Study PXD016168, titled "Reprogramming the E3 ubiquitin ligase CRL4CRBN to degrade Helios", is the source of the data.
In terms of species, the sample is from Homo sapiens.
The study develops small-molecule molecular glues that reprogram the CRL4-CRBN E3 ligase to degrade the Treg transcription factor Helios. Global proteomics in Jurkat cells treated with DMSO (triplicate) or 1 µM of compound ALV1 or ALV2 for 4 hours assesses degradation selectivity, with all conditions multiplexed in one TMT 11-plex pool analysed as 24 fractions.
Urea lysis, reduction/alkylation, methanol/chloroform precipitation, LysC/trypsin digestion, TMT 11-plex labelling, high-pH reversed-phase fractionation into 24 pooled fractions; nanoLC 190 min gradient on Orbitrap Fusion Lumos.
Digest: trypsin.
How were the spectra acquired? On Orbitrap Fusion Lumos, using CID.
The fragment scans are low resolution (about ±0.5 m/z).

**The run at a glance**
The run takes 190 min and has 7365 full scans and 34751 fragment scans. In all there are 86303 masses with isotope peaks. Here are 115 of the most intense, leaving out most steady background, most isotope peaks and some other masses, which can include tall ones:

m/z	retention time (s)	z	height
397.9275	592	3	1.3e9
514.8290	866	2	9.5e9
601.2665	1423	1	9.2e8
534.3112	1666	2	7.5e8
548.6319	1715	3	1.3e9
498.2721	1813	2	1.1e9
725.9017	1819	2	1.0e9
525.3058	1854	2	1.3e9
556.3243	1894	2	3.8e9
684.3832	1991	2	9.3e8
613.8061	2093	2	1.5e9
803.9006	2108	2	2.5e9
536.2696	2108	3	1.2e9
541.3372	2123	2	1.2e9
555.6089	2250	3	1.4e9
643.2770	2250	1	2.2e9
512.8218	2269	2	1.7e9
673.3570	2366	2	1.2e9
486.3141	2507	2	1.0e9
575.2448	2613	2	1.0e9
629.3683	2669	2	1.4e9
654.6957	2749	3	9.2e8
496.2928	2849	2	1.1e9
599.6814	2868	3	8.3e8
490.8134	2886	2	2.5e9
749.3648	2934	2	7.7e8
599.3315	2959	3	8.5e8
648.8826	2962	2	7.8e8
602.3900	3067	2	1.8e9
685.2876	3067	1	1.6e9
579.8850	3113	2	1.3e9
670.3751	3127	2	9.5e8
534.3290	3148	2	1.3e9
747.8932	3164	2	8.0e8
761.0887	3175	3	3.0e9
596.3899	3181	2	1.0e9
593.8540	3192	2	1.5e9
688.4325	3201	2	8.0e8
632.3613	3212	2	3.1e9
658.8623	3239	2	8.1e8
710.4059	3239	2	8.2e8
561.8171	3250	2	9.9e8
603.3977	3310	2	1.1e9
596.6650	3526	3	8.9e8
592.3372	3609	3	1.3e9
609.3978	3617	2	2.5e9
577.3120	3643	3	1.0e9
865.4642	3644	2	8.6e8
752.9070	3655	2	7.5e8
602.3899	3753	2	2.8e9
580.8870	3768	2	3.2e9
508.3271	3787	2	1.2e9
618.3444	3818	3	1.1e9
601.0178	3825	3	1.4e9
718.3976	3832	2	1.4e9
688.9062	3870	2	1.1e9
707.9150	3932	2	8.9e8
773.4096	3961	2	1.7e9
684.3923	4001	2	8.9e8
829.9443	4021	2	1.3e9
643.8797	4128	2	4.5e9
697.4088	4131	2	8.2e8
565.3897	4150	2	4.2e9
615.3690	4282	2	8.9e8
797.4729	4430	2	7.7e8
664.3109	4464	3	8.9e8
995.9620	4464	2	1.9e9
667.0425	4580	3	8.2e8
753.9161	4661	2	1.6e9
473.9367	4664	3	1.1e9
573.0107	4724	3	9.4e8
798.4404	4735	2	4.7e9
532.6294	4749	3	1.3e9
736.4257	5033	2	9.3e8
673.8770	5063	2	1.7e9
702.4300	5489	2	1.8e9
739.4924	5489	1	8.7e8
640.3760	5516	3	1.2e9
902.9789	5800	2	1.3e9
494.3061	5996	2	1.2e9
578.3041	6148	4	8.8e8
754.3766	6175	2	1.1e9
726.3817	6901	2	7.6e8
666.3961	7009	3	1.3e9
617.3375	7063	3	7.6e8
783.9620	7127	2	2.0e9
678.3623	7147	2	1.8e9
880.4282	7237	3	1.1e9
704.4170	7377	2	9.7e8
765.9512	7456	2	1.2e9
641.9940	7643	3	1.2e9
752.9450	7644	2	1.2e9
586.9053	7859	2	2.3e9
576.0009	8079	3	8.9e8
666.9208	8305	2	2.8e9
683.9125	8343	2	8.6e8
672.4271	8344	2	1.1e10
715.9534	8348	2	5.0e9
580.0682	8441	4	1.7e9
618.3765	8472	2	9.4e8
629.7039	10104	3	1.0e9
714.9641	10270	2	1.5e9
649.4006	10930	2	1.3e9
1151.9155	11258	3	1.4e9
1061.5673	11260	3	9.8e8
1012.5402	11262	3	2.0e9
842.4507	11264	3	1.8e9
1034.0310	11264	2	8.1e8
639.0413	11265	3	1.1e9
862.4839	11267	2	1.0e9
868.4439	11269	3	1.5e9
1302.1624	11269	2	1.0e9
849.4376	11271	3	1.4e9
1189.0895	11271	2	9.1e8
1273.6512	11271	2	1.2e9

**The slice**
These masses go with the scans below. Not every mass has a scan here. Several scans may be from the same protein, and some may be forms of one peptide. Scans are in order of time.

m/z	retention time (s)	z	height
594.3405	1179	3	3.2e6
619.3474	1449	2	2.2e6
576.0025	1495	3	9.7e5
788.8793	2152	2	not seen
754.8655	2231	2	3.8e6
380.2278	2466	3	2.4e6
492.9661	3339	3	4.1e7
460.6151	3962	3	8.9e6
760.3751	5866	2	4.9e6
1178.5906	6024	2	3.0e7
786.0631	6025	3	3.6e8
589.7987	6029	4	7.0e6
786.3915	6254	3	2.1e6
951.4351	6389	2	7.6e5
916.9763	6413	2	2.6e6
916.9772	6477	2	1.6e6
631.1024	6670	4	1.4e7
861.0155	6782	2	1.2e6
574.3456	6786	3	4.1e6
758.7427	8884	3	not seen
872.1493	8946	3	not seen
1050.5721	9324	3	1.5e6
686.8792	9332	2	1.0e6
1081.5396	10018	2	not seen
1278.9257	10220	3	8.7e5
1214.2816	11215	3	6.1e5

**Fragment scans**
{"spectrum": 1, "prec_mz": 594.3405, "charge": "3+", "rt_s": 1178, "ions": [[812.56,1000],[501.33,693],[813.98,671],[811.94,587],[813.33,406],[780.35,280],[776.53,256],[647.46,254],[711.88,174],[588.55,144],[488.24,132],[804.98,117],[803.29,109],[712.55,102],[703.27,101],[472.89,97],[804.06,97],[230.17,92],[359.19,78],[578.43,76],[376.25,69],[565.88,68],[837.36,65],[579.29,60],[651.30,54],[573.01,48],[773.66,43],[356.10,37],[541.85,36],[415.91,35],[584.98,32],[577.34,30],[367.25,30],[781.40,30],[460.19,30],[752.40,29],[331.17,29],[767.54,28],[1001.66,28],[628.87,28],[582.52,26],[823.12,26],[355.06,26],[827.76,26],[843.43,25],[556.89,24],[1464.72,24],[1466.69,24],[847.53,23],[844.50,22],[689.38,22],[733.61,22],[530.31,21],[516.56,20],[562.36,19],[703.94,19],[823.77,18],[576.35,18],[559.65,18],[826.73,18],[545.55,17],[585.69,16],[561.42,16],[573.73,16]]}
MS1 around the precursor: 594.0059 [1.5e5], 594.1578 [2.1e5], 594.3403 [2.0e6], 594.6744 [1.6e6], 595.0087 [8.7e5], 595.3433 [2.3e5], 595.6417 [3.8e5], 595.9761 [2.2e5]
Matches:
* (tmt)-EEYEGPNK(tmt)K(tmt) 0.99
Ion assignments: 376.25 (y1) | 733.61 (y2) | 367.25 (y2(2+)) | 847.53 (y3) | 472.89 (y4(2+)) | 1001.66 (y5) | 501.33 (y5(2+)) | 565.88 (y6(2+)) | 647.46 (y7(2+)) | 711.88 (y8(2+)) | 488.24 (b2) | 651.30 (b3) | 780.35 (b4) | 837.36 (b5) | 703.27 (b8(2+)) | 556.89 (y6-H2O(2+)) | 331.17 (a1) | 460.19 (a2) | 588.55 (parent-H2O(3+)) | 781.40 (b4 13C)

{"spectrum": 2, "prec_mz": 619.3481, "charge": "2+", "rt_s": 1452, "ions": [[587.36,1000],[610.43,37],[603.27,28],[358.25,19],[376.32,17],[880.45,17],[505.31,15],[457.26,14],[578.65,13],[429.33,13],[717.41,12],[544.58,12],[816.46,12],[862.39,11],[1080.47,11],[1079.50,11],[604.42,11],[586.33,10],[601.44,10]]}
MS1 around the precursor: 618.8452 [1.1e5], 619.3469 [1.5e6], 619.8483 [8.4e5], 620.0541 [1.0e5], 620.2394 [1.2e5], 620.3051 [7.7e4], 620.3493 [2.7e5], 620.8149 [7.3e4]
Matches:
* (tmt)-ADAM(ox)VEK(tmt) 0.45
Ion assignments: 587.36 (y3-NH3) | 610.43 (parent-H2O(2+))

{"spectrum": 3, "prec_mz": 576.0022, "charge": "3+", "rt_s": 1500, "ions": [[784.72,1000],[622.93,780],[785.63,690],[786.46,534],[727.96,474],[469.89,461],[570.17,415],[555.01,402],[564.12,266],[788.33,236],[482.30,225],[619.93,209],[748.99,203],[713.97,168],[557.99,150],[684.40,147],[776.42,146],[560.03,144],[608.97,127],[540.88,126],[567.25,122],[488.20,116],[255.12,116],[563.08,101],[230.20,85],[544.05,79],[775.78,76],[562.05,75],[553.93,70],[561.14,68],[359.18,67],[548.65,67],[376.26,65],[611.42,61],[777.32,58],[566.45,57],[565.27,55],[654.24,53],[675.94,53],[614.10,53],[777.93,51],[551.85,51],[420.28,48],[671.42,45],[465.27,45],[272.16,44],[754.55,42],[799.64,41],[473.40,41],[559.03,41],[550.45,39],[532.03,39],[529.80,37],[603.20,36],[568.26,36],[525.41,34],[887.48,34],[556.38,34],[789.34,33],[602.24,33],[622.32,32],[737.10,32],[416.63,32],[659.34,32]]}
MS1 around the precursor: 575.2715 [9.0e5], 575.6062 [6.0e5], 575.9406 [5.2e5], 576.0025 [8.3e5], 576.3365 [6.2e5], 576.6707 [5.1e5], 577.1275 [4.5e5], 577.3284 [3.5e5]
Matches:
* (tmt)-EENGEVK(tmt)PLPR 0.99
Ion assignments: 272.16 (y2) | 482.30 (y4) | 420.28 (y5(2+)) | 469.89 (y6(2+)) | 563.08 (y8(2+)) | 619.93 (y9(2+)) | 684.40 (y10(2+)) | 359.18 (b1) | 488.20 (b2) | 602.24 (b3) | 659.34 (b4) | 788.33 (b5) | 887.48 (b6) | 622.93 (b7(2+)) | 671.42 (b8(2+)) | 727.96 (b9(2+)) | 776.42 (b10(2+)) | 255.12 (y2-NH3) | 570.17 (parent-H2O(3+)) | 789.34 (b5 13C)

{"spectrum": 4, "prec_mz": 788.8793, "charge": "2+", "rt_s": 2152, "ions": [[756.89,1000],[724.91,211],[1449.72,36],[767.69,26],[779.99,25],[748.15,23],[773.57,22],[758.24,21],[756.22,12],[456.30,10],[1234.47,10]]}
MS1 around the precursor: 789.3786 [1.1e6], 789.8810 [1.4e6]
Matches:
* (tmt)-LLSNM(ox)M(ox)C(cam)QYR 0.90
Ion assignments: 773.57 (y5) | 1234.47 (y9) | 456.30 (b2) | 756.22 (y5-NH3) | 779.99 (parent-H2O(2+))

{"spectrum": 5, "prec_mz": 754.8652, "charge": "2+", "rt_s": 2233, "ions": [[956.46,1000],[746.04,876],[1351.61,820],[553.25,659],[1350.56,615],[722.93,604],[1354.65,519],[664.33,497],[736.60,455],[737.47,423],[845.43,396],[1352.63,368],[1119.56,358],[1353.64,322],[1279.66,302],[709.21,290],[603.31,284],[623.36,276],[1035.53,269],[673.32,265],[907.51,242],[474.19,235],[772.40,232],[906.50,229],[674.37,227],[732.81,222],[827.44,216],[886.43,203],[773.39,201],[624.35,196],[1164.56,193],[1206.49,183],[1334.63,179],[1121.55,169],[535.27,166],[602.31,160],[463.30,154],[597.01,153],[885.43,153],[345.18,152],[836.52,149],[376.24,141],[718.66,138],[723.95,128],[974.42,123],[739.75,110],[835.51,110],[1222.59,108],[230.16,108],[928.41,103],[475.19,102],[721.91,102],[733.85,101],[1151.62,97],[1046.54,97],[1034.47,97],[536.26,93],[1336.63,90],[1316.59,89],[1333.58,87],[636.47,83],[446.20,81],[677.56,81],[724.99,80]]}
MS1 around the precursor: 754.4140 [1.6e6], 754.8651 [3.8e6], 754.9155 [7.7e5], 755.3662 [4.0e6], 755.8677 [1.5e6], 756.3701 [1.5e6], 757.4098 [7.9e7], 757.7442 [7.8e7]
Matches:
* (tmt)-GTFEYEYSQR 0.99
Ion assignments: 553.25 (y4) | 845.43 (y6) | 974.42 (y7) | 1121.55 (y8) | 1222.59 (y9) | 535.27 (b3) | 664.33 (b4) | 827.44 (b5) | 956.46 (b6) | 1119.56 (b7) | 1206.49 (b8) | 1334.63 (b9) | 1316.59 (b9-H2O) | 746.04 (parent-H2O(2+))

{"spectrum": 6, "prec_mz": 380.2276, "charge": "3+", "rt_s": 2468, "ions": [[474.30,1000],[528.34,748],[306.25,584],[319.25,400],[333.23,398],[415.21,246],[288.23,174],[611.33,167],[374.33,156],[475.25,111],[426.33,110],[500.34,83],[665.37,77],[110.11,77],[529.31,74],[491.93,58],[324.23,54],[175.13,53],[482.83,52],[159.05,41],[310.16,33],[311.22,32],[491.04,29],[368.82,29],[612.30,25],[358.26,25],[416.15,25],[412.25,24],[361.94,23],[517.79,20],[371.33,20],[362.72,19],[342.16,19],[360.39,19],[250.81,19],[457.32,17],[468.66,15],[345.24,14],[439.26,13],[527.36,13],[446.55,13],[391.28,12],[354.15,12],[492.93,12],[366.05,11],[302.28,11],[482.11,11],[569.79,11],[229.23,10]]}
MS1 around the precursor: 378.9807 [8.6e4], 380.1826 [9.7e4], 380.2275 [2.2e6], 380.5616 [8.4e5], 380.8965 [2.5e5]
Matches:
* (tmt)-QGLHWLR 0.99
Ion assignments: 175.13 (y1) | 288.23 (y2) | 474.30 (y3) | 611.33 (y4) | 306.25 (y4(2+)) | 358.26 (b1) | 415.21 (b2) | 528.34 (b3) | 665.37 (b4) | 333.23 (b4(2+)) | 426.33 (b5(2+)) | 482.83 (b6(2+)) | 324.23 (b4-H2O(2+)) | 500.34 (a3) | 374.33 (parent-H2O(3+)) | 110.11 (immonium H) | 159.05 (immonium W) | 416.15 (b2 13C) | 475.25 (y3 13C) | 529.31 (b3 13C) | 612.30 (y4 13C)

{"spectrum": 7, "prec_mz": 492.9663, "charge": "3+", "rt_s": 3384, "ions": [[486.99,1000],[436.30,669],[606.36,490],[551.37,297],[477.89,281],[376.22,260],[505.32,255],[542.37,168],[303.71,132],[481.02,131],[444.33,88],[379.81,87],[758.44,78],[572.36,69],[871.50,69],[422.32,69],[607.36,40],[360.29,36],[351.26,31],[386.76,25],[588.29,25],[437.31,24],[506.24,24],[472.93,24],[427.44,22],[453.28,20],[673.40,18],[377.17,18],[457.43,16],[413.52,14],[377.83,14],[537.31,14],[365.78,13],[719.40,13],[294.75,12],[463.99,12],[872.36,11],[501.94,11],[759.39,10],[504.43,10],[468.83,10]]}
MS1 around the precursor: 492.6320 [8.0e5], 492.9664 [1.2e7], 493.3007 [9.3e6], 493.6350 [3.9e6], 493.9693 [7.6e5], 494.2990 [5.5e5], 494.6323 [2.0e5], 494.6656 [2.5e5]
Matches:
* (ac)-MK(tmt)NLLTEK(tmt) 0.95
Ion assignments: 376.22 (y1) | 505.32 (y2) | 606.36 (y3) | 303.71 (y3(2+)) | 719.40 (y4) | 360.29 (y4(2+)) | 758.44 (b4) | 379.81 (b4(2+)) | 871.50 (b5) | 436.30 (b5(2+)) | 551.37 (b7(2+)) | 588.29 (y3-H2O) | 351.26 (y4-H2O(2+)) | 427.44 (b5-H2O(2+)) | 477.89 (b6-H2O(2+)) | 542.37 (b7-H2O(2+)) | 377.17 (y1 13C) | 506.24 (y2 13C) | 607.36 (y3 13C) | 759.39 (b4 13C) | 872.36 (b5 13C)

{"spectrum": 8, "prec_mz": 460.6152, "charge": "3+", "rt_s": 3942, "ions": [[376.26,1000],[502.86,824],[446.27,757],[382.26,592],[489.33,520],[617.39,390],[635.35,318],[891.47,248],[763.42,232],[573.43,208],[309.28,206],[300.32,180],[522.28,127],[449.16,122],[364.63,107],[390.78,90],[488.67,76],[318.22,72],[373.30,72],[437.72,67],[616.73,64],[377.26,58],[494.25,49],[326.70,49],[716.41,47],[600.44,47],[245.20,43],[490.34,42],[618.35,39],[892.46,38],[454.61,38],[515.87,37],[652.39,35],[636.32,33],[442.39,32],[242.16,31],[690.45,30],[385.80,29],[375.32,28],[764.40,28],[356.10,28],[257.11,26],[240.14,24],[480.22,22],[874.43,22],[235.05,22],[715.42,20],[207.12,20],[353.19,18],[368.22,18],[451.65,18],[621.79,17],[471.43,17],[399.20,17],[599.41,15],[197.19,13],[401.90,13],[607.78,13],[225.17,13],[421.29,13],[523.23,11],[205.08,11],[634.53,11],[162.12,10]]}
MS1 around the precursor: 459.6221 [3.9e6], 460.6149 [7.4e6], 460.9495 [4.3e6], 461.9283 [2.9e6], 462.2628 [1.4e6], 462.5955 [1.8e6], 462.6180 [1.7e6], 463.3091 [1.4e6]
Matches:
* (tmt)-YELQQIK(tmt) 0.65
* (tmt)-YEIQQLK(tmt) 0.35
Mass alone cannot separate the I and L versions.
Ion assignments, taking the likeliest candidate: 376.26 (y1) | 489.33 (y2) | 245.20 (y2(2+)) | 617.39 (y3) | 309.28 (y3(2+)) | 522.28 (b2) | 635.35 (b3) | 763.42 (b4) | 382.26 (b4(2+)) | 891.47 (b5) | 446.27 (b5(2+)) | 502.86 (b6(2+)) | 600.44 (y3-NH3) | 874.43 (b5-NH3) | 377.26 (y1 13C) | 490.34 (y2 13C) | 523.23 (b2 13C) | 618.35 (y3 13C) | 636.32 (b3 13C) | 764.40 (b4 13C) | 892.46 (b5 13C)

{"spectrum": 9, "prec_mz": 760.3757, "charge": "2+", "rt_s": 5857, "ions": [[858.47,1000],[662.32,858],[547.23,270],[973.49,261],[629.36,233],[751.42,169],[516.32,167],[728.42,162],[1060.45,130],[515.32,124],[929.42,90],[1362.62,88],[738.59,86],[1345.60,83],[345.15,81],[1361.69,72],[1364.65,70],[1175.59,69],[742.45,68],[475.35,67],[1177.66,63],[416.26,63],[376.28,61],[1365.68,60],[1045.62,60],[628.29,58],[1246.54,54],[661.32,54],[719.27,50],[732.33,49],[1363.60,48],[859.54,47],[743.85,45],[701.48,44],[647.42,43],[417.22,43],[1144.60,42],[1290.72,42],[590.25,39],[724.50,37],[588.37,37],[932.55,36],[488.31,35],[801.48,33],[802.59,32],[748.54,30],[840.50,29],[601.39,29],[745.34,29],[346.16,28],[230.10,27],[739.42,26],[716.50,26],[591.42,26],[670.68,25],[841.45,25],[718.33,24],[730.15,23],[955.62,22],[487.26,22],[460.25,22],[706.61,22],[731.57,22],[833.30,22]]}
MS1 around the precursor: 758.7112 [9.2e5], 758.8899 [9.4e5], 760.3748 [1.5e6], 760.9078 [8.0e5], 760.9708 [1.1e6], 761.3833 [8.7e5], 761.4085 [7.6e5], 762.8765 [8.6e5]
Matches:
* (tmt)-DSDDGPIMWVR 0.99
Ion assignments: 460.25 (y3) | 801.48 (y6) | 858.47 (y7) | 973.49 (y8) | 487.26 (y8(2+)) | 1175.59 (y10) | 588.37 (y10(2+)) | 345.15 (b1) | 547.23 (b3) | 662.32 (b4) | 719.27 (b5) | 929.42 (b7) | 1060.45 (b8) | 1246.54 (b9) | 1345.60 (b10) | 751.42 (parent-H2O(2+)) | 859.54 (y7 13C)

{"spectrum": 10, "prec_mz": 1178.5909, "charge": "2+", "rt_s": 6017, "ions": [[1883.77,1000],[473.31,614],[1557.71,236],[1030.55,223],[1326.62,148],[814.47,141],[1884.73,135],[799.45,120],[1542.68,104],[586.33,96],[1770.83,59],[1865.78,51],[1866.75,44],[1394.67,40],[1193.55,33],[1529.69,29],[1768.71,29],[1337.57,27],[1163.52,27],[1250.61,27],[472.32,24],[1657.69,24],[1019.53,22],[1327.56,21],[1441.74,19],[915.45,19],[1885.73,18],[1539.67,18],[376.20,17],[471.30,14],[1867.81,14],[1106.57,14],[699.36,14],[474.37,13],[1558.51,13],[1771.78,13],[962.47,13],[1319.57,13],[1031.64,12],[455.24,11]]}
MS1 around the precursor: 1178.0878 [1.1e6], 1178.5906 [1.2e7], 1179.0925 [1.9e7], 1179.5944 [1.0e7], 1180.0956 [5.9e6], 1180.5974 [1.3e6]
Matches:
* (tmt)-LQDLDTDYGSGYPNDPK(tmt) 0.99
Ion assignments: 376.20 (y1) | 473.31 (y2) | 799.45 (y5) | 962.47 (y6) | 1019.53 (y7) | 1106.57 (y8) | 1163.52 (y9) | 1326.62 (y10) | 1542.68 (y12) | 1657.69 (y13) | 1770.83 (y14) | 471.30 (b2) | 586.33 (b3) | 814.47 (b5) | 915.45 (b6) | 1030.55 (b7) | 1193.55 (b8) | 1250.61 (b9) | 1337.57 (b10) | 1394.67 (b11) | 1557.71 (b12) | 1768.71 (b14) | 1883.77 (b15) | 1319.57 (b10-H2O) | 1539.67 (b12-H2O) | 1865.78 (b15-H2O) | 1529.69 (a12) | 474.37 (y2 13C) | 1031.64 (b7 13C) | 1327.56 (y10 13C) | 1558.51 (b12 13C) | 1771.78 (y14 13C) | 1884.73 (b15 13C)

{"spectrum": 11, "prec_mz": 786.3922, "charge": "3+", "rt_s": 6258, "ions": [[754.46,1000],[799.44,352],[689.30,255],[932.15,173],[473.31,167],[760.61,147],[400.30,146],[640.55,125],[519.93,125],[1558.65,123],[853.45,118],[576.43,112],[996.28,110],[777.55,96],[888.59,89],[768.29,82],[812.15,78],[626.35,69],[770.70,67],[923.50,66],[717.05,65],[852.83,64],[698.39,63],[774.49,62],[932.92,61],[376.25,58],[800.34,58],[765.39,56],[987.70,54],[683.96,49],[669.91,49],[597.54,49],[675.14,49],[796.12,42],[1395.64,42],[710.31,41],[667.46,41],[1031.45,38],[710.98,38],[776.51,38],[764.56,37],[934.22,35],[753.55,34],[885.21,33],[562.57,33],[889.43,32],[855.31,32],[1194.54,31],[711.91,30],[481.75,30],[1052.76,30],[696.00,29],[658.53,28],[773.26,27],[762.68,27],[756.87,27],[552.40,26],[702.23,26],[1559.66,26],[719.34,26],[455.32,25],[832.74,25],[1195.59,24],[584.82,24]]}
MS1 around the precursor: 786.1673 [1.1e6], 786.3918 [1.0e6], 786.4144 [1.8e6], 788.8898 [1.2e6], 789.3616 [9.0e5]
Relative to scan 10, this peptide measures about 0.99 Da heavier. The peaks in common include that scan's y1, y2 and y5.
Matches:
* (tmt)-LQ(deam)DLDTDYGSGYPNDPK(tmt) 0.80
Ion assignments: 376.25 (y1) | 473.31 (y2) | 799.44 (y5) | 400.30 (y5(2+)) | 481.75 (y6(2+)) | 1031.45 (b7) | 1194.54 (b8) | 626.35 (b9(2+)) | 669.91 (b10(2+)) | 1395.64 (b11) | 698.39 (b11(2+)) | 1558.65 (b12) | 689.30 (b11-H2O(2+)) | 888.59 (a6) | 800.34 (y5 13C) | 1195.59 (b8 13C) | 1559.66 (b12 13C)

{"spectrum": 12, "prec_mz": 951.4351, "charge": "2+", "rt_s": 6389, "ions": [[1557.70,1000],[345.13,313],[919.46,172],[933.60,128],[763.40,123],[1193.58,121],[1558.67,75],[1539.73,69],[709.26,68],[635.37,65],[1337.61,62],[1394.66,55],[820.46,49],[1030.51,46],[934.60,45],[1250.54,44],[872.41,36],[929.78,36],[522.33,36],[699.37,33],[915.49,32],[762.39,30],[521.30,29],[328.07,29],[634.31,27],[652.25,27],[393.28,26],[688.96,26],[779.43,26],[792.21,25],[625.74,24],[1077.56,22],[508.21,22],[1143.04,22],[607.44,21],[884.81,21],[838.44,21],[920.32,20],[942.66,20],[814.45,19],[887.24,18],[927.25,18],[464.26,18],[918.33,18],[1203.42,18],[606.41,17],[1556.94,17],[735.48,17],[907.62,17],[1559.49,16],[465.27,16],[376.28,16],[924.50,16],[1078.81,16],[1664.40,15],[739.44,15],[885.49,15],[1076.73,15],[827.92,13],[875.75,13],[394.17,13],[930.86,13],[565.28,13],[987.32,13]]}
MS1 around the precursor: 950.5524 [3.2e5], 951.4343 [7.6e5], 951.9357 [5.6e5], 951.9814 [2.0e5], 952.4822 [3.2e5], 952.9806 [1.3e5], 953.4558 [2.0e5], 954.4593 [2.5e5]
Relative to scan 10, the neutral mass is about 454.31 Da lighter. Shared peaks include that scan's b5, b6, b7, b8, b9, b10, b11 and b12. Shifted by that mass: scan 10's y5 to 345.13 (y3 here), y6 to 508.21 (y4 here), y8 to 652.25 (y6 here), y9 to 709.26 (y7 here), y10 to 872.41 (y8 here).
Matches:
* (tmt)-LQDLDTDYGSGYPND 0.99
Ion assignments: 345.13 (y3) | 508.21 (y4) | 652.25 (y6) | 709.26 (y7) | 872.41 (y8) | 699.37 (b4) | 814.45 (b5) | 915.49 (b6) | 1030.51 (b7) | 1193.58 (b8) | 1250.54 (b9) | 1337.61 (b10) | 1394.66 (b11) | 1557.70 (b12) | 328.07 (y3-NH3) | 634.31 (y6-H2O) | 1539.73 (b12-H2O) | 1558.67 (b12 13C)

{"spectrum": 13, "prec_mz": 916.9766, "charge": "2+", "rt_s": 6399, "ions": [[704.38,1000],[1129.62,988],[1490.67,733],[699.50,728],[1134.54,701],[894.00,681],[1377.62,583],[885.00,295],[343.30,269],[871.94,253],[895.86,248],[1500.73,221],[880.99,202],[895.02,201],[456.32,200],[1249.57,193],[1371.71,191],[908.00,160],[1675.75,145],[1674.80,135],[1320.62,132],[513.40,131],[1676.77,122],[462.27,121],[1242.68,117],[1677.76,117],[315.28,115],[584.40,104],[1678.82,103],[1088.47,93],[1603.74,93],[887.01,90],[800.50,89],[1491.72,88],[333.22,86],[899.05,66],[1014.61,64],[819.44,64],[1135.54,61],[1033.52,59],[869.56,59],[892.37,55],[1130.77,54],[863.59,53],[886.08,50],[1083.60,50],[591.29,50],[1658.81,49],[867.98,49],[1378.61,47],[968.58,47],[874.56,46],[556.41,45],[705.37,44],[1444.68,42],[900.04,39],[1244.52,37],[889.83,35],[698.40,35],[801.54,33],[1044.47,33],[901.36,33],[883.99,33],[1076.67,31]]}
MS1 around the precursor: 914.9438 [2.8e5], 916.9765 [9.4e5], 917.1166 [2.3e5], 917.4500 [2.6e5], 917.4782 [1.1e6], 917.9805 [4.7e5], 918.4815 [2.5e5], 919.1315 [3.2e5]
Matches:
* (tmt)-ILGADTS(fo)VDLEETGR 0.75
Ion assignments: 333.22 (y3) | 462.27 (y4) | 591.29 (y5) | 704.38 (y6) | 819.44 (y7) | 1033.52 (y9) | 1134.54 (y10) | 1249.57 (y11) | 1320.62 (y12) | 1377.62 (y13) | 1490.67 (y14) | 343.30 (b1) | 456.32 (b2) | 513.40 (b3) | 584.40 (b4) | 699.50 (b5) | 800.50 (b6) | 1014.61 (b8) | 1129.62 (b9) | 1242.68 (b10) | 1371.71 (b11) | 1500.73 (b12) | 1658.81 (b14) | 901.36 (y8-NH3) | 315.28 (a1) | 556.41 (a4) | 908.00 (parent-H2O(2+)) | 705.37 (y6 13C) | 1130.77 (b9 13C) | 1135.54 (y10 13C) | 1378.61 (y13 13C) | 1491.72 (y14 13C)

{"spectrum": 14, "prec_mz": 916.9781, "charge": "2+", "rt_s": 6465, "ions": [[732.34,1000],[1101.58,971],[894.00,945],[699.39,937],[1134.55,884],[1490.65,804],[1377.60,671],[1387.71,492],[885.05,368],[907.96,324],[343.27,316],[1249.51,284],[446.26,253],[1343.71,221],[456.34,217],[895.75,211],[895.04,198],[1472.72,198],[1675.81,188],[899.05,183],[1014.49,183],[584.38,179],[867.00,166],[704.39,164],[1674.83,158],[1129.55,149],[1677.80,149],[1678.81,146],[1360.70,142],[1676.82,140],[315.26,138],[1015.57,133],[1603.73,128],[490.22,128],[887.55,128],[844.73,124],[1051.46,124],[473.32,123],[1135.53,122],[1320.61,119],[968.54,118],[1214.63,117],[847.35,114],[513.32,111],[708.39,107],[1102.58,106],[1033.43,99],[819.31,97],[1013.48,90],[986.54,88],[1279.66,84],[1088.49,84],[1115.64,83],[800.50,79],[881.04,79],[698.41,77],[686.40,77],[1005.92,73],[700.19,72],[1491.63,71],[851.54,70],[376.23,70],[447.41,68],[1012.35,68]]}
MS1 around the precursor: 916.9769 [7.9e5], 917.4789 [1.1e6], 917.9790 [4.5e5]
Matches:
* (tmt)-ILGADTSVDLEET(fo)GR 0.85
Ion assignments: 490.22 (y4) | 732.34 (y6) | 847.35 (y7) | 1033.43 (y9) | 1134.55 (y10) | 1249.51 (y11) | 1320.61 (y12) | 1377.60 (y13) | 1490.65 (y14) | 343.27 (b1) | 456.34 (b2) | 513.32 (b3) | 584.38 (b4) | 699.39 (b5) | 800.50 (b6) | 887.55 (b7) | 986.54 (b8) | 1101.58 (b9) | 1214.63 (b10) | 1343.71 (b11) | 1472.72 (b12) | 968.54 (b8-H2O) | 315.26 (a1) | 907.96 (parent-H2O(2+)) | 700.19 (b5 13C) | 1102.58 (b9 13C) | 1135.53 (y10 13C) | 1491.63 (y14 13C)

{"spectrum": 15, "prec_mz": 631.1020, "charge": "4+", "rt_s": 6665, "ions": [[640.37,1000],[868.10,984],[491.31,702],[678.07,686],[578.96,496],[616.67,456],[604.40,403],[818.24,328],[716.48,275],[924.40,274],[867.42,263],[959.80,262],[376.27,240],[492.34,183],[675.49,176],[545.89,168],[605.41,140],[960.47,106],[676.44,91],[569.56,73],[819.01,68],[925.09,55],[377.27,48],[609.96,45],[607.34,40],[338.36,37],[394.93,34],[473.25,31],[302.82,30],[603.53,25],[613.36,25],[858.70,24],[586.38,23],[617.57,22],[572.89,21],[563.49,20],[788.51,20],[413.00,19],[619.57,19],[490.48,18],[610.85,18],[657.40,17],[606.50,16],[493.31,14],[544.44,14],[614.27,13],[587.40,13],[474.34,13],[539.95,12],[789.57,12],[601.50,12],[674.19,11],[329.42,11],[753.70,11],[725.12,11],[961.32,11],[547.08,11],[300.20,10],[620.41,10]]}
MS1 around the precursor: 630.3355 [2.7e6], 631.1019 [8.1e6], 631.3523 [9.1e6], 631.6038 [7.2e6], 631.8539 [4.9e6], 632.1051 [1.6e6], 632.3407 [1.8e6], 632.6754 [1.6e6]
Matches:
* (tmt)-TTHIAALMHDQGEVIALDK(tmt) 0.99
Ion assignments: 376.27 (y1) | 491.31 (y2) | 604.40 (y3) | 302.82 (y3(2+)) | 675.49 (y4) | 338.36 (y4(2+)) | 788.51 (y5) | 394.93 (y5(2+)) | 603.53 (b9(2+)) | 818.24 (b13(2+)) | 545.89 (b13(3+)) | 867.42 (b14(2+)) | 578.96 (b14(3+)) | 924.40 (b15(2+)) | 616.67 (b15(3+)) | 959.80 (b16(2+)) | 640.37 (b16(3+)) | 678.07 (b17(3+)) | 473.25 (y2-H2O) | 586.38 (y3-H2O) | 474.34 (y2-H2O 13C) | 492.34 (y2 13C) | 605.41 (y3 13C) | 676.44 (y4 13C) | 789.57 (y5 13C)

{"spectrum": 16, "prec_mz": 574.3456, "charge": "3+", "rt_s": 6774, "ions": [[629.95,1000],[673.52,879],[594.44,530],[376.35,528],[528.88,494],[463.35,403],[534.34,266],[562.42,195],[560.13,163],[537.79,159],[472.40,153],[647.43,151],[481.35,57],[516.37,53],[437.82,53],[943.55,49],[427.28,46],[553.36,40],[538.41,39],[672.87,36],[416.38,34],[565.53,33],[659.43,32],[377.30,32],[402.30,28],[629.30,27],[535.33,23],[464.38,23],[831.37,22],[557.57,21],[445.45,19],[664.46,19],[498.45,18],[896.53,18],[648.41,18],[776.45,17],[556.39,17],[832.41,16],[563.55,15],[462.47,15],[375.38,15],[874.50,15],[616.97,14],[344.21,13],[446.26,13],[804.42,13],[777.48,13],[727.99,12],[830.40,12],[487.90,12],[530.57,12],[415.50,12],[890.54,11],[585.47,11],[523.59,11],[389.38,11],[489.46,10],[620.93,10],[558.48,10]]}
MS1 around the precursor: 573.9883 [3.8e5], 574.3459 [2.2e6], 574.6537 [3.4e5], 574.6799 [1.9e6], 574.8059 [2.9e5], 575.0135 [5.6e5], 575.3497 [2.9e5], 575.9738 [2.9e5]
Matches:
* (tmt)-STSQVAASLLASK(tmt) 0.90
Ion assignments: 376.35 (y1) | 463.35 (y2) | 534.34 (y3) | 647.43 (y4) | 402.30 (b6(2+)) | 437.82 (b7(2+)) | 481.35 (b8(2+)) | 537.79 (b9(2+)) | 594.44 (b10(2+)) | 629.95 (b11(2+)) | 673.52 (b12(2+)) | 516.37 (y3-H2O) | 943.55 (b8-H2O) | 472.40 (b8-H2O(2+)) | 528.88 (b9-H2O(2+)) | 377.30 (y1 13C) | 464.38 (y2 13C) | 535.33 (y3 13C) | 648.41 (y4 13C)

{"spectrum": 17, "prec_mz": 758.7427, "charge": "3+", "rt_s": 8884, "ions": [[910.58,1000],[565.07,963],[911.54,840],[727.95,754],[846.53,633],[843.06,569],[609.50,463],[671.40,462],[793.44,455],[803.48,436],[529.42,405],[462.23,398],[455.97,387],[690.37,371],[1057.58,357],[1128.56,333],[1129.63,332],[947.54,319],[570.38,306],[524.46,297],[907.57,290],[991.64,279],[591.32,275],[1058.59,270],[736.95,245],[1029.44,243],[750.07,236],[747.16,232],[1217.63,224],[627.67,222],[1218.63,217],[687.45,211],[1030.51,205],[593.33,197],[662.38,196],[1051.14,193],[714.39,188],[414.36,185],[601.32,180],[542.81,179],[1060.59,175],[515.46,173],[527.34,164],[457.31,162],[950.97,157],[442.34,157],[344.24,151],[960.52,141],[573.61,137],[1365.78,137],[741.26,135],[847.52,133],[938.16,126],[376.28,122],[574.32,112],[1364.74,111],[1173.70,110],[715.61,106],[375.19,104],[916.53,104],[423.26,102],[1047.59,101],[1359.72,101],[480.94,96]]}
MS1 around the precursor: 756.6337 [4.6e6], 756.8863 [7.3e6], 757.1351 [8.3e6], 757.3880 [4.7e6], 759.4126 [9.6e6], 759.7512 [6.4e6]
Matches:
* (tmt)-LALC(cam)SADSVAFPVLTHSTR 0.99
Ion assignments: 601.32 (y5) | 714.39 (y6) | 910.58 (y8) | 455.97 (y8(2+)) | 1057.58 (y9) | 529.42 (y9(2+)) | 1128.56 (y10) | 565.07 (y10(2+)) | 414.36 (b2) | 527.34 (b3) | 687.45 (b4) | 960.52 (b7) | 1047.59 (b8) | 1217.63 (b10) | 609.50 (b10(2+)) | 1364.74 (b11) | 1029.44 (b8-H2O) | 947.54 (b16-H2O(2+)) | 1058.59 (y9 13C) | 1218.63 (b10 13C)

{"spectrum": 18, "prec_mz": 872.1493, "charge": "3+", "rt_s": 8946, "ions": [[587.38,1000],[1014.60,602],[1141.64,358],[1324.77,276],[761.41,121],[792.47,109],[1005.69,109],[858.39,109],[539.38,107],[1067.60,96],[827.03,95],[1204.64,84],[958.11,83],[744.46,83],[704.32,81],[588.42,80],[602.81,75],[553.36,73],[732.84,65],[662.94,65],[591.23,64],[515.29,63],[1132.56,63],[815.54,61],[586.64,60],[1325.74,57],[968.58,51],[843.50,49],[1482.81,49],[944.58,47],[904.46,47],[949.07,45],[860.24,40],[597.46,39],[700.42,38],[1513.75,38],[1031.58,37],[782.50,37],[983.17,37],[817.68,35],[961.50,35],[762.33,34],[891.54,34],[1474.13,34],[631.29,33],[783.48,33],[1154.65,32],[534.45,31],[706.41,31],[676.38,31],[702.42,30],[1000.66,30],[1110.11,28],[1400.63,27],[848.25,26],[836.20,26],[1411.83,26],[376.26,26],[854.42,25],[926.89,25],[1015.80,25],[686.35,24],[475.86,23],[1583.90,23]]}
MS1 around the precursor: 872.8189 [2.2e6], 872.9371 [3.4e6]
Matches:
* (tmt)-PSTPGLSVVSGISATSEDIPNK(tmt) 0.99
Ion assignments: 376.26 (y1) | 587.38 (y3) | 700.42 (y4) | 815.54 (y5) | 944.58 (y6) | 1031.58 (y7) | 1132.56 (y8) | 702.42 (y11(2+)) | 515.29 (b3) | 782.50 (b6) | 968.58 (b8) | 1067.60 (b9) | 1154.65 (b10) | 1324.77 (b12) | 662.94 (b12(2+)) | 1411.83 (b13) | 706.41 (b13(2+)) | 1482.81 (b14) | 1583.90 (b15) | 792.47 (b15(2+)) | 958.11 (b18(2+)) | 1014.60 (b19(2+)) | 597.46 (b11-H2O(2+)) | 827.03 (b16-H2O(2+)) | 891.54 (b17-H2O(2+)) | 949.07 (b18-H2O(2+)) | 1005.69 (b19-H2O(2+)) | 588.42 (y3 13C) | 1325.74 (b12 13C)

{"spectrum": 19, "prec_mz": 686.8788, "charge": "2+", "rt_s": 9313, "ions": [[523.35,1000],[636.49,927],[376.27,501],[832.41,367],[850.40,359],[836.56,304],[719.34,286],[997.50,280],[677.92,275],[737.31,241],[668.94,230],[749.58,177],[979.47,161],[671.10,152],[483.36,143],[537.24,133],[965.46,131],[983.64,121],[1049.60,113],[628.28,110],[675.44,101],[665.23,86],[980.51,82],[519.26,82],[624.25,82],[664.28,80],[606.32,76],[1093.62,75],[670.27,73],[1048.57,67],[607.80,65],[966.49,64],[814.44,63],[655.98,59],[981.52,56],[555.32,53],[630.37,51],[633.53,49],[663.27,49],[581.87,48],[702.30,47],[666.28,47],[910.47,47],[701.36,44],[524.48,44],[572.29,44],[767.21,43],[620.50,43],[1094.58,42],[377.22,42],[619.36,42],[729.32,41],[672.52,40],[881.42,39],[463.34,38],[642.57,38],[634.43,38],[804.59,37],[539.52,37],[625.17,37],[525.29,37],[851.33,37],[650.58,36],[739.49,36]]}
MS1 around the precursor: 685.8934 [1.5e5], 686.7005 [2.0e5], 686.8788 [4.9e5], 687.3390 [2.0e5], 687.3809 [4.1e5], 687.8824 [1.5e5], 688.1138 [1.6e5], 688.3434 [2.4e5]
Matches:
* GTC(cam)AFSILFK(tmt) 0.99
Ion assignments: 376.27 (y1) | 523.35 (y2) | 636.49 (y3) | 749.58 (y4) | 836.56 (y5) | 983.64 (y6) | 537.24 (b5) | 624.25 (b6) | 737.31 (b7) | 850.40 (b8) | 997.50 (b9) | 483.36 (y6-H2O(2+)) | 519.26 (b5-H2O) | 606.32 (b6-H2O) | 719.34 (b7-H2O) | 832.41 (b8-H2O) | 979.47 (b9-H2O) | 677.92 (parent-H2O(2+)) | 377.22 (y1 13C) | 524.48 (y2 13C) | 625.17 (b6 13C) | 851.33 (b8 13C) | 980.51 (b9-H2O 13C)

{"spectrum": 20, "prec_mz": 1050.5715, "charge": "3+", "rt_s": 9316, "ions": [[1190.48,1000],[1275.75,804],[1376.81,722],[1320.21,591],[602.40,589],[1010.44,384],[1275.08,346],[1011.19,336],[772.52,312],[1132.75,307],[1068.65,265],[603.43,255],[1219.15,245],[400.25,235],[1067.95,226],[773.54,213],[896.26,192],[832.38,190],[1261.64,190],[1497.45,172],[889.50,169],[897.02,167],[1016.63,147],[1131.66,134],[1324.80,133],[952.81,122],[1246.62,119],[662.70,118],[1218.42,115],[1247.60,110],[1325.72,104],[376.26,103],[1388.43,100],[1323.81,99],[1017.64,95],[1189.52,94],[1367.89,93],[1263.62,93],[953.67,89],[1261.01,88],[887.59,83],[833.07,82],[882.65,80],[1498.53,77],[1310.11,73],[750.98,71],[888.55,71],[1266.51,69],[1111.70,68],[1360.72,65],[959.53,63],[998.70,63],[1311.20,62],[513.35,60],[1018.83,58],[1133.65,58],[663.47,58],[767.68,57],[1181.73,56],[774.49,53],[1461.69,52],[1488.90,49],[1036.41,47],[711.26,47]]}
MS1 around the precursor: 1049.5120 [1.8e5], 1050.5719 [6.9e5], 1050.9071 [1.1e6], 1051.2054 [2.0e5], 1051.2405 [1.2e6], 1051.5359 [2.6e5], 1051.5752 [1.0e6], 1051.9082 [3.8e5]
Matches:
* (tmt)-TTTPRPVIVEPLEQLDDEDGLPEK(tmt) 0.99
Ion assignments: 376.26 (y1) | 602.40 (y3) | 772.52 (y5) | 887.59 (y6) | 1016.63 (y7) | 1131.66 (y8) | 1246.62 (y9) | 1261.01 (y20(2+)) | 1323.81 (b10) | 662.70 (b10(2+)) | 711.26 (b11(2+)) | 767.68 (b12(2+)) | 832.38 (b13(2+)) | 896.26 (b14(2+)) | 952.81 (b15(2+)) | 1010.44 (b16(2+)) | 1067.95 (b17(2+)) | 1189.52 (b19(2+)) | 1218.42 (b20(2+)) | 1275.08 (b21(2+)) | 998.70 (y7-H2O) | 603.43 (y3 13C) | 1017.64 (y7 13C) | 1247.60 (y9 13C)

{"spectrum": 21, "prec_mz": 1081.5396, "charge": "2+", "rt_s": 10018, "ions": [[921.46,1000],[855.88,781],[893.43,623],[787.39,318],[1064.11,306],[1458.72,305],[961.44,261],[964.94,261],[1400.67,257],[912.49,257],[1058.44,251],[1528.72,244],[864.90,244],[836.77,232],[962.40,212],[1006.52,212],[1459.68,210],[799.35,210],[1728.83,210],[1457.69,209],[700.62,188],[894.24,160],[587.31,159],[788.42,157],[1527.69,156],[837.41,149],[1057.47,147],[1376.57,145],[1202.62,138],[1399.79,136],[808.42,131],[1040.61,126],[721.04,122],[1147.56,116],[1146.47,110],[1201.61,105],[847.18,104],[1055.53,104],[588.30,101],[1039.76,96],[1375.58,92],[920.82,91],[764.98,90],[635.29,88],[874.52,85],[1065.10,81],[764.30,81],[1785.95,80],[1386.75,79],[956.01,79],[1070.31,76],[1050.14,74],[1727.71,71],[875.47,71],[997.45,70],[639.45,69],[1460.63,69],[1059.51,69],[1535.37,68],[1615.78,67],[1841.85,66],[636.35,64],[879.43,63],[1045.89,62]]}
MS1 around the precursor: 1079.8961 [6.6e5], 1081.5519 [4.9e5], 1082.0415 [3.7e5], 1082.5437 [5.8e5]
Matches:
* (tmt)-LEDAESSNPNLQSLLSTD 0.90
Ion assignments: 635.29 (y6) | 1201.61 (y11) | 1375.58 (y13) | 587.31 (b3) | 787.39 (b5) | 874.52 (b6) | 961.44 (b7) | 1399.79 (b11) | 1527.69 (b12) | 1727.71 (b14) | 1057.47 (b8-H2O) | 1058.44 (b8-NH3) | 788.42 (b5 13C) | 1059.51 (b8-NH3 13C)

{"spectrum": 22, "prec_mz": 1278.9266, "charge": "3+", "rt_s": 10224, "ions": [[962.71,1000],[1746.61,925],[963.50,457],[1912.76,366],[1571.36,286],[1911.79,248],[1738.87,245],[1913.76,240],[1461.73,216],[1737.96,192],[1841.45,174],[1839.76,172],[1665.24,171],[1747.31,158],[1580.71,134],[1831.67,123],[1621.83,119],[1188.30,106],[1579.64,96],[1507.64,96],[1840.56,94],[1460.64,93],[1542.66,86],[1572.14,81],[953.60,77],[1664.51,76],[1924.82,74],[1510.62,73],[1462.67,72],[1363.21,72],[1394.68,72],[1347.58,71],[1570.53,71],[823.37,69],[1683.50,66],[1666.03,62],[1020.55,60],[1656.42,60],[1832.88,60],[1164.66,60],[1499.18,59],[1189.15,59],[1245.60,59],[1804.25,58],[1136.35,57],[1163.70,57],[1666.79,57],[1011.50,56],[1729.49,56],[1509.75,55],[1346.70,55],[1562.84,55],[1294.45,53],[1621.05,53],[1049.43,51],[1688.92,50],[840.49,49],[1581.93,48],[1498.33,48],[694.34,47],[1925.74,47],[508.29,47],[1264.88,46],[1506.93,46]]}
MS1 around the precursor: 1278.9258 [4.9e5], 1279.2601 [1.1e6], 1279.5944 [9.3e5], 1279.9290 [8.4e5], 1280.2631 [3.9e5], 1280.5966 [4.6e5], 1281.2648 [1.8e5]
Matches:
* (tmt)-MFSTGSGNTYAYGVMDSGYRPNLSPEEAYDLGR 0.99
Ion assignments: 694.34 (y6) | 823.37 (y7) | 1049.43 (y9) | 1136.35 (y10) | 1460.64 (y13) | 962.71 (y17(2+)) | 1163.70 (y21(2+)) | 1570.53 (y29(2+)) | 1621.05 (y30(2+)) | 1664.51 (y31(2+)) | 1737.96 (y32(2+)) | 508.29 (b2) | 840.49 (b6) | 1011.50 (b8) | 1509.75 (b12) | 1911.79 (b16) | 1188.30 (b20(2+)) | 1506.93 (b26(2+)) | 1571.36 (b27(2+)) | 953.60 (y17-H2O(2+))

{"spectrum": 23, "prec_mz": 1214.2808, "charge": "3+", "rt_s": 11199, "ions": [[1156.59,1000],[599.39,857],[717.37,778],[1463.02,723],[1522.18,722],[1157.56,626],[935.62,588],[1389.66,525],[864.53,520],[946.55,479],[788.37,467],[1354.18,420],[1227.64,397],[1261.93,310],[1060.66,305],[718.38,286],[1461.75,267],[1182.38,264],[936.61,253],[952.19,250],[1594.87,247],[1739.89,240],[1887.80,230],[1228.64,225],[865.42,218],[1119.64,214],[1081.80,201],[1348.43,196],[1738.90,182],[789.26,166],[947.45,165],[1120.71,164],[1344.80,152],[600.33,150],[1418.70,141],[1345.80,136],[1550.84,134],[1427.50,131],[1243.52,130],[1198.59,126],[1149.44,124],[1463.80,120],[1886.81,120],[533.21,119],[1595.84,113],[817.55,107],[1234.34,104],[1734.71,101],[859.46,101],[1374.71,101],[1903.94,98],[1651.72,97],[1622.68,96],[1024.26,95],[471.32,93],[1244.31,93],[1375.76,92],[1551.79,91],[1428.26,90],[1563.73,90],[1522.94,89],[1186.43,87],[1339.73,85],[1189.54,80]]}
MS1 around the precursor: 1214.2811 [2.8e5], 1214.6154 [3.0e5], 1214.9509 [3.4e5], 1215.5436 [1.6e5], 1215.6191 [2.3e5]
Matches:
* (tmt)-QLQPPAAPSPQSYGSPASWSFAPLSAAPSPSSSR 0.99
Ion assignments: 533.21 (y5) | 717.37 (y7) | 788.37 (y8) | 859.46 (y9) | 946.55 (y10) | 1156.59 (y12) | 1227.64 (y13) | 1374.71 (y14) | 1461.75 (y15) | 1734.71 (y17) | 952.19 (y19(2+)) | 1024.26 (y21(2+)) | 1149.44 (y23(2+)) | 1261.93 (y25(2+)) | 1522.18 (y31(2+)) | 471.32 (b2) | 599.39 (b3) | 864.53 (b6) | 935.62 (b7) | 1119.64 (b9) | 1344.80 (b11) | 1594.87 (b13) | 1738.90 (b15) | 1243.52 (b22(2+)) | 1348.43 (b24(2+)) | 1427.50 (b26(2+)) | 1463.02 (b27(2+)) | 1081.80 (b19-H2O(2+)) | 1234.34 (b22-H2O(2+)) | 1198.59 (b21-H2O(2+) or b10-H2O) | 600.33 (b3 13C) | 718.38 (y7 13C) | 789.26 (y8 13C) | 865.42 (b6 13C) | 936.61 (b7 13C) | 947.45 (y10 13C) | 1120.71 (b9 13C) | 1157.56 (y12 13C) | 1228.64 (y13 13C) | 1345.80 (b11 13C) | 1375.76 (y14 13C) | 1595.84 (b13 13C) | 1739.89 (b15 13C)

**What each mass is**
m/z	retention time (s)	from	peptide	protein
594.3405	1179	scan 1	(tmt)-EEYEGPNK(tmt)K(tmt)	SFPQ
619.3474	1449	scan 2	(tmt)-ADAM(ox)VEK(tmt) (only a guess)	AFF3, if the peptide is right
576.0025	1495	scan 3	(tmt)-EENGEVK(tmt)PLPR	RSBN1L
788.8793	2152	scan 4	(tmt)-LLSNM(ox)M(ox)C(cam)QYR	PSMB8
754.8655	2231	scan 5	(tmt)-GTFEYEYSQR	SFPQ
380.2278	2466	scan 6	(tmt)-QGLHWLR	AFF3 (or a close relative)
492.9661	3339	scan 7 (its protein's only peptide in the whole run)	(ac)-MK(tmt)NLLTEK(tmt)	SFI1 (rests on one peptide)
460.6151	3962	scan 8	(tmt)-YELQQIK(tmt) (I or L uncertain)	RSBN1L (or a close relative)
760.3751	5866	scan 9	(tmt)-DSDDGPIMWVR	RSBN1L
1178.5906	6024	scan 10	(tmt)-LQDLDTDYGSGYPNDPK(tmt)	RNASEH2A
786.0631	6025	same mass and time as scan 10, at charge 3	(tmt)-LQDLDTDYGSGYPNDPK(tmt)	RNASEH2A
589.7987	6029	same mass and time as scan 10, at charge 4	(tmt)-LQDLDTDYGSGYPNDPK(tmt)	RNASEH2A
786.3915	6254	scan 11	(tmt)-LQ(deam)DLDTDYGSGYPNDPK(tmt) (uncertain)	RNASEH2A, if the peptide is right
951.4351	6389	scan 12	(tmt)-LQDLDTDYGSGYPND	RNASEH2A
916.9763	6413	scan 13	(tmt)-ILGADTS(fo)VDLEETGR (uncertain)	ATP5F1A, if the peptide is right
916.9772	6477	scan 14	(tmt)-ILGADTSVDLEET(fo)GR	ATP5F1A
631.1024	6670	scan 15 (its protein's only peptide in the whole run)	(tmt)-TTHIAALMHDQGEVIALDK(tmt)	NSUN6 (rests on one peptide)
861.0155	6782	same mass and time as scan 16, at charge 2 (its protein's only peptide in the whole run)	(tmt)-STSQVAASLLASK(tmt)	CDKN2AIP (rests on one peptide)
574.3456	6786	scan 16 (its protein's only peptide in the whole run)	(tmt)-STSQVAASLLASK(tmt)	CDKN2AIP (rests on one peptide)
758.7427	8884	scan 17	(tmt)-LALC(cam)SADSVAFPVLTHSTR	GAPVD1
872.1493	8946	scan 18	(tmt)-PSTPGLSVVSGISATSEDIPNK(tmt)	GAPVD1
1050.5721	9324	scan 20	(tmt)-TTTPRPVIVEPLEQLDDEDGLPEK(tmt)	SFPQ
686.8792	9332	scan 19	GTC(cam)AFSILFK(tmt)	GAPVD1
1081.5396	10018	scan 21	(tmt)-LEDAESSNPNLQSLLSTD	ASF1A
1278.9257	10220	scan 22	(tmt)-MFSTGSGNTYAYGVMDSGYRPNLSPEEAYDLGR	PSMB8
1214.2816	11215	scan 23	(tmt)-QLQPPAAPSPQSYGSPASWSFAPLSAAPSPSSSR	RSBN1L

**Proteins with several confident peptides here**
- Scans 1, 5 and 20: 3 peptides of Splicing factor, proline- and glutamine-rich (SFPQ, P23246). These scans cover residues 439-462, 484-493 and 696-704 of its 707 residues.
- Scans 3, 8, 9 and 23: 4 peptides of Lysine-specific demethylase RSBN1L (RSBN1L, Q6PCB5). These scans cover residues 68-101, 185-195, 512-522 and 747-753 of its 846 residues. 1 of the peptides could also come from a close relative.
- Scans 4 and 22: 2 peptides of Proteasome subunit beta type-8 (PSMB8, P28062). These scans cover residues 154-163 and 197-229 of its 276 residues.
- Scans 10 and 12: 2 peptides of Ribonuclease H2 subunit A (RNASEH2A, O75792). These scans cover residues 199-215 of its 299 residues. Scan 11 may belong here too.
- Scans 17, 18 and 19: 3 peptides of GTPase-activating protein and VPS9 domain-containing protein 1 (GAPVD1, Q14C86). These scans cover residues 174-183, 760-781 and 1126-1144 of its 1478 residues.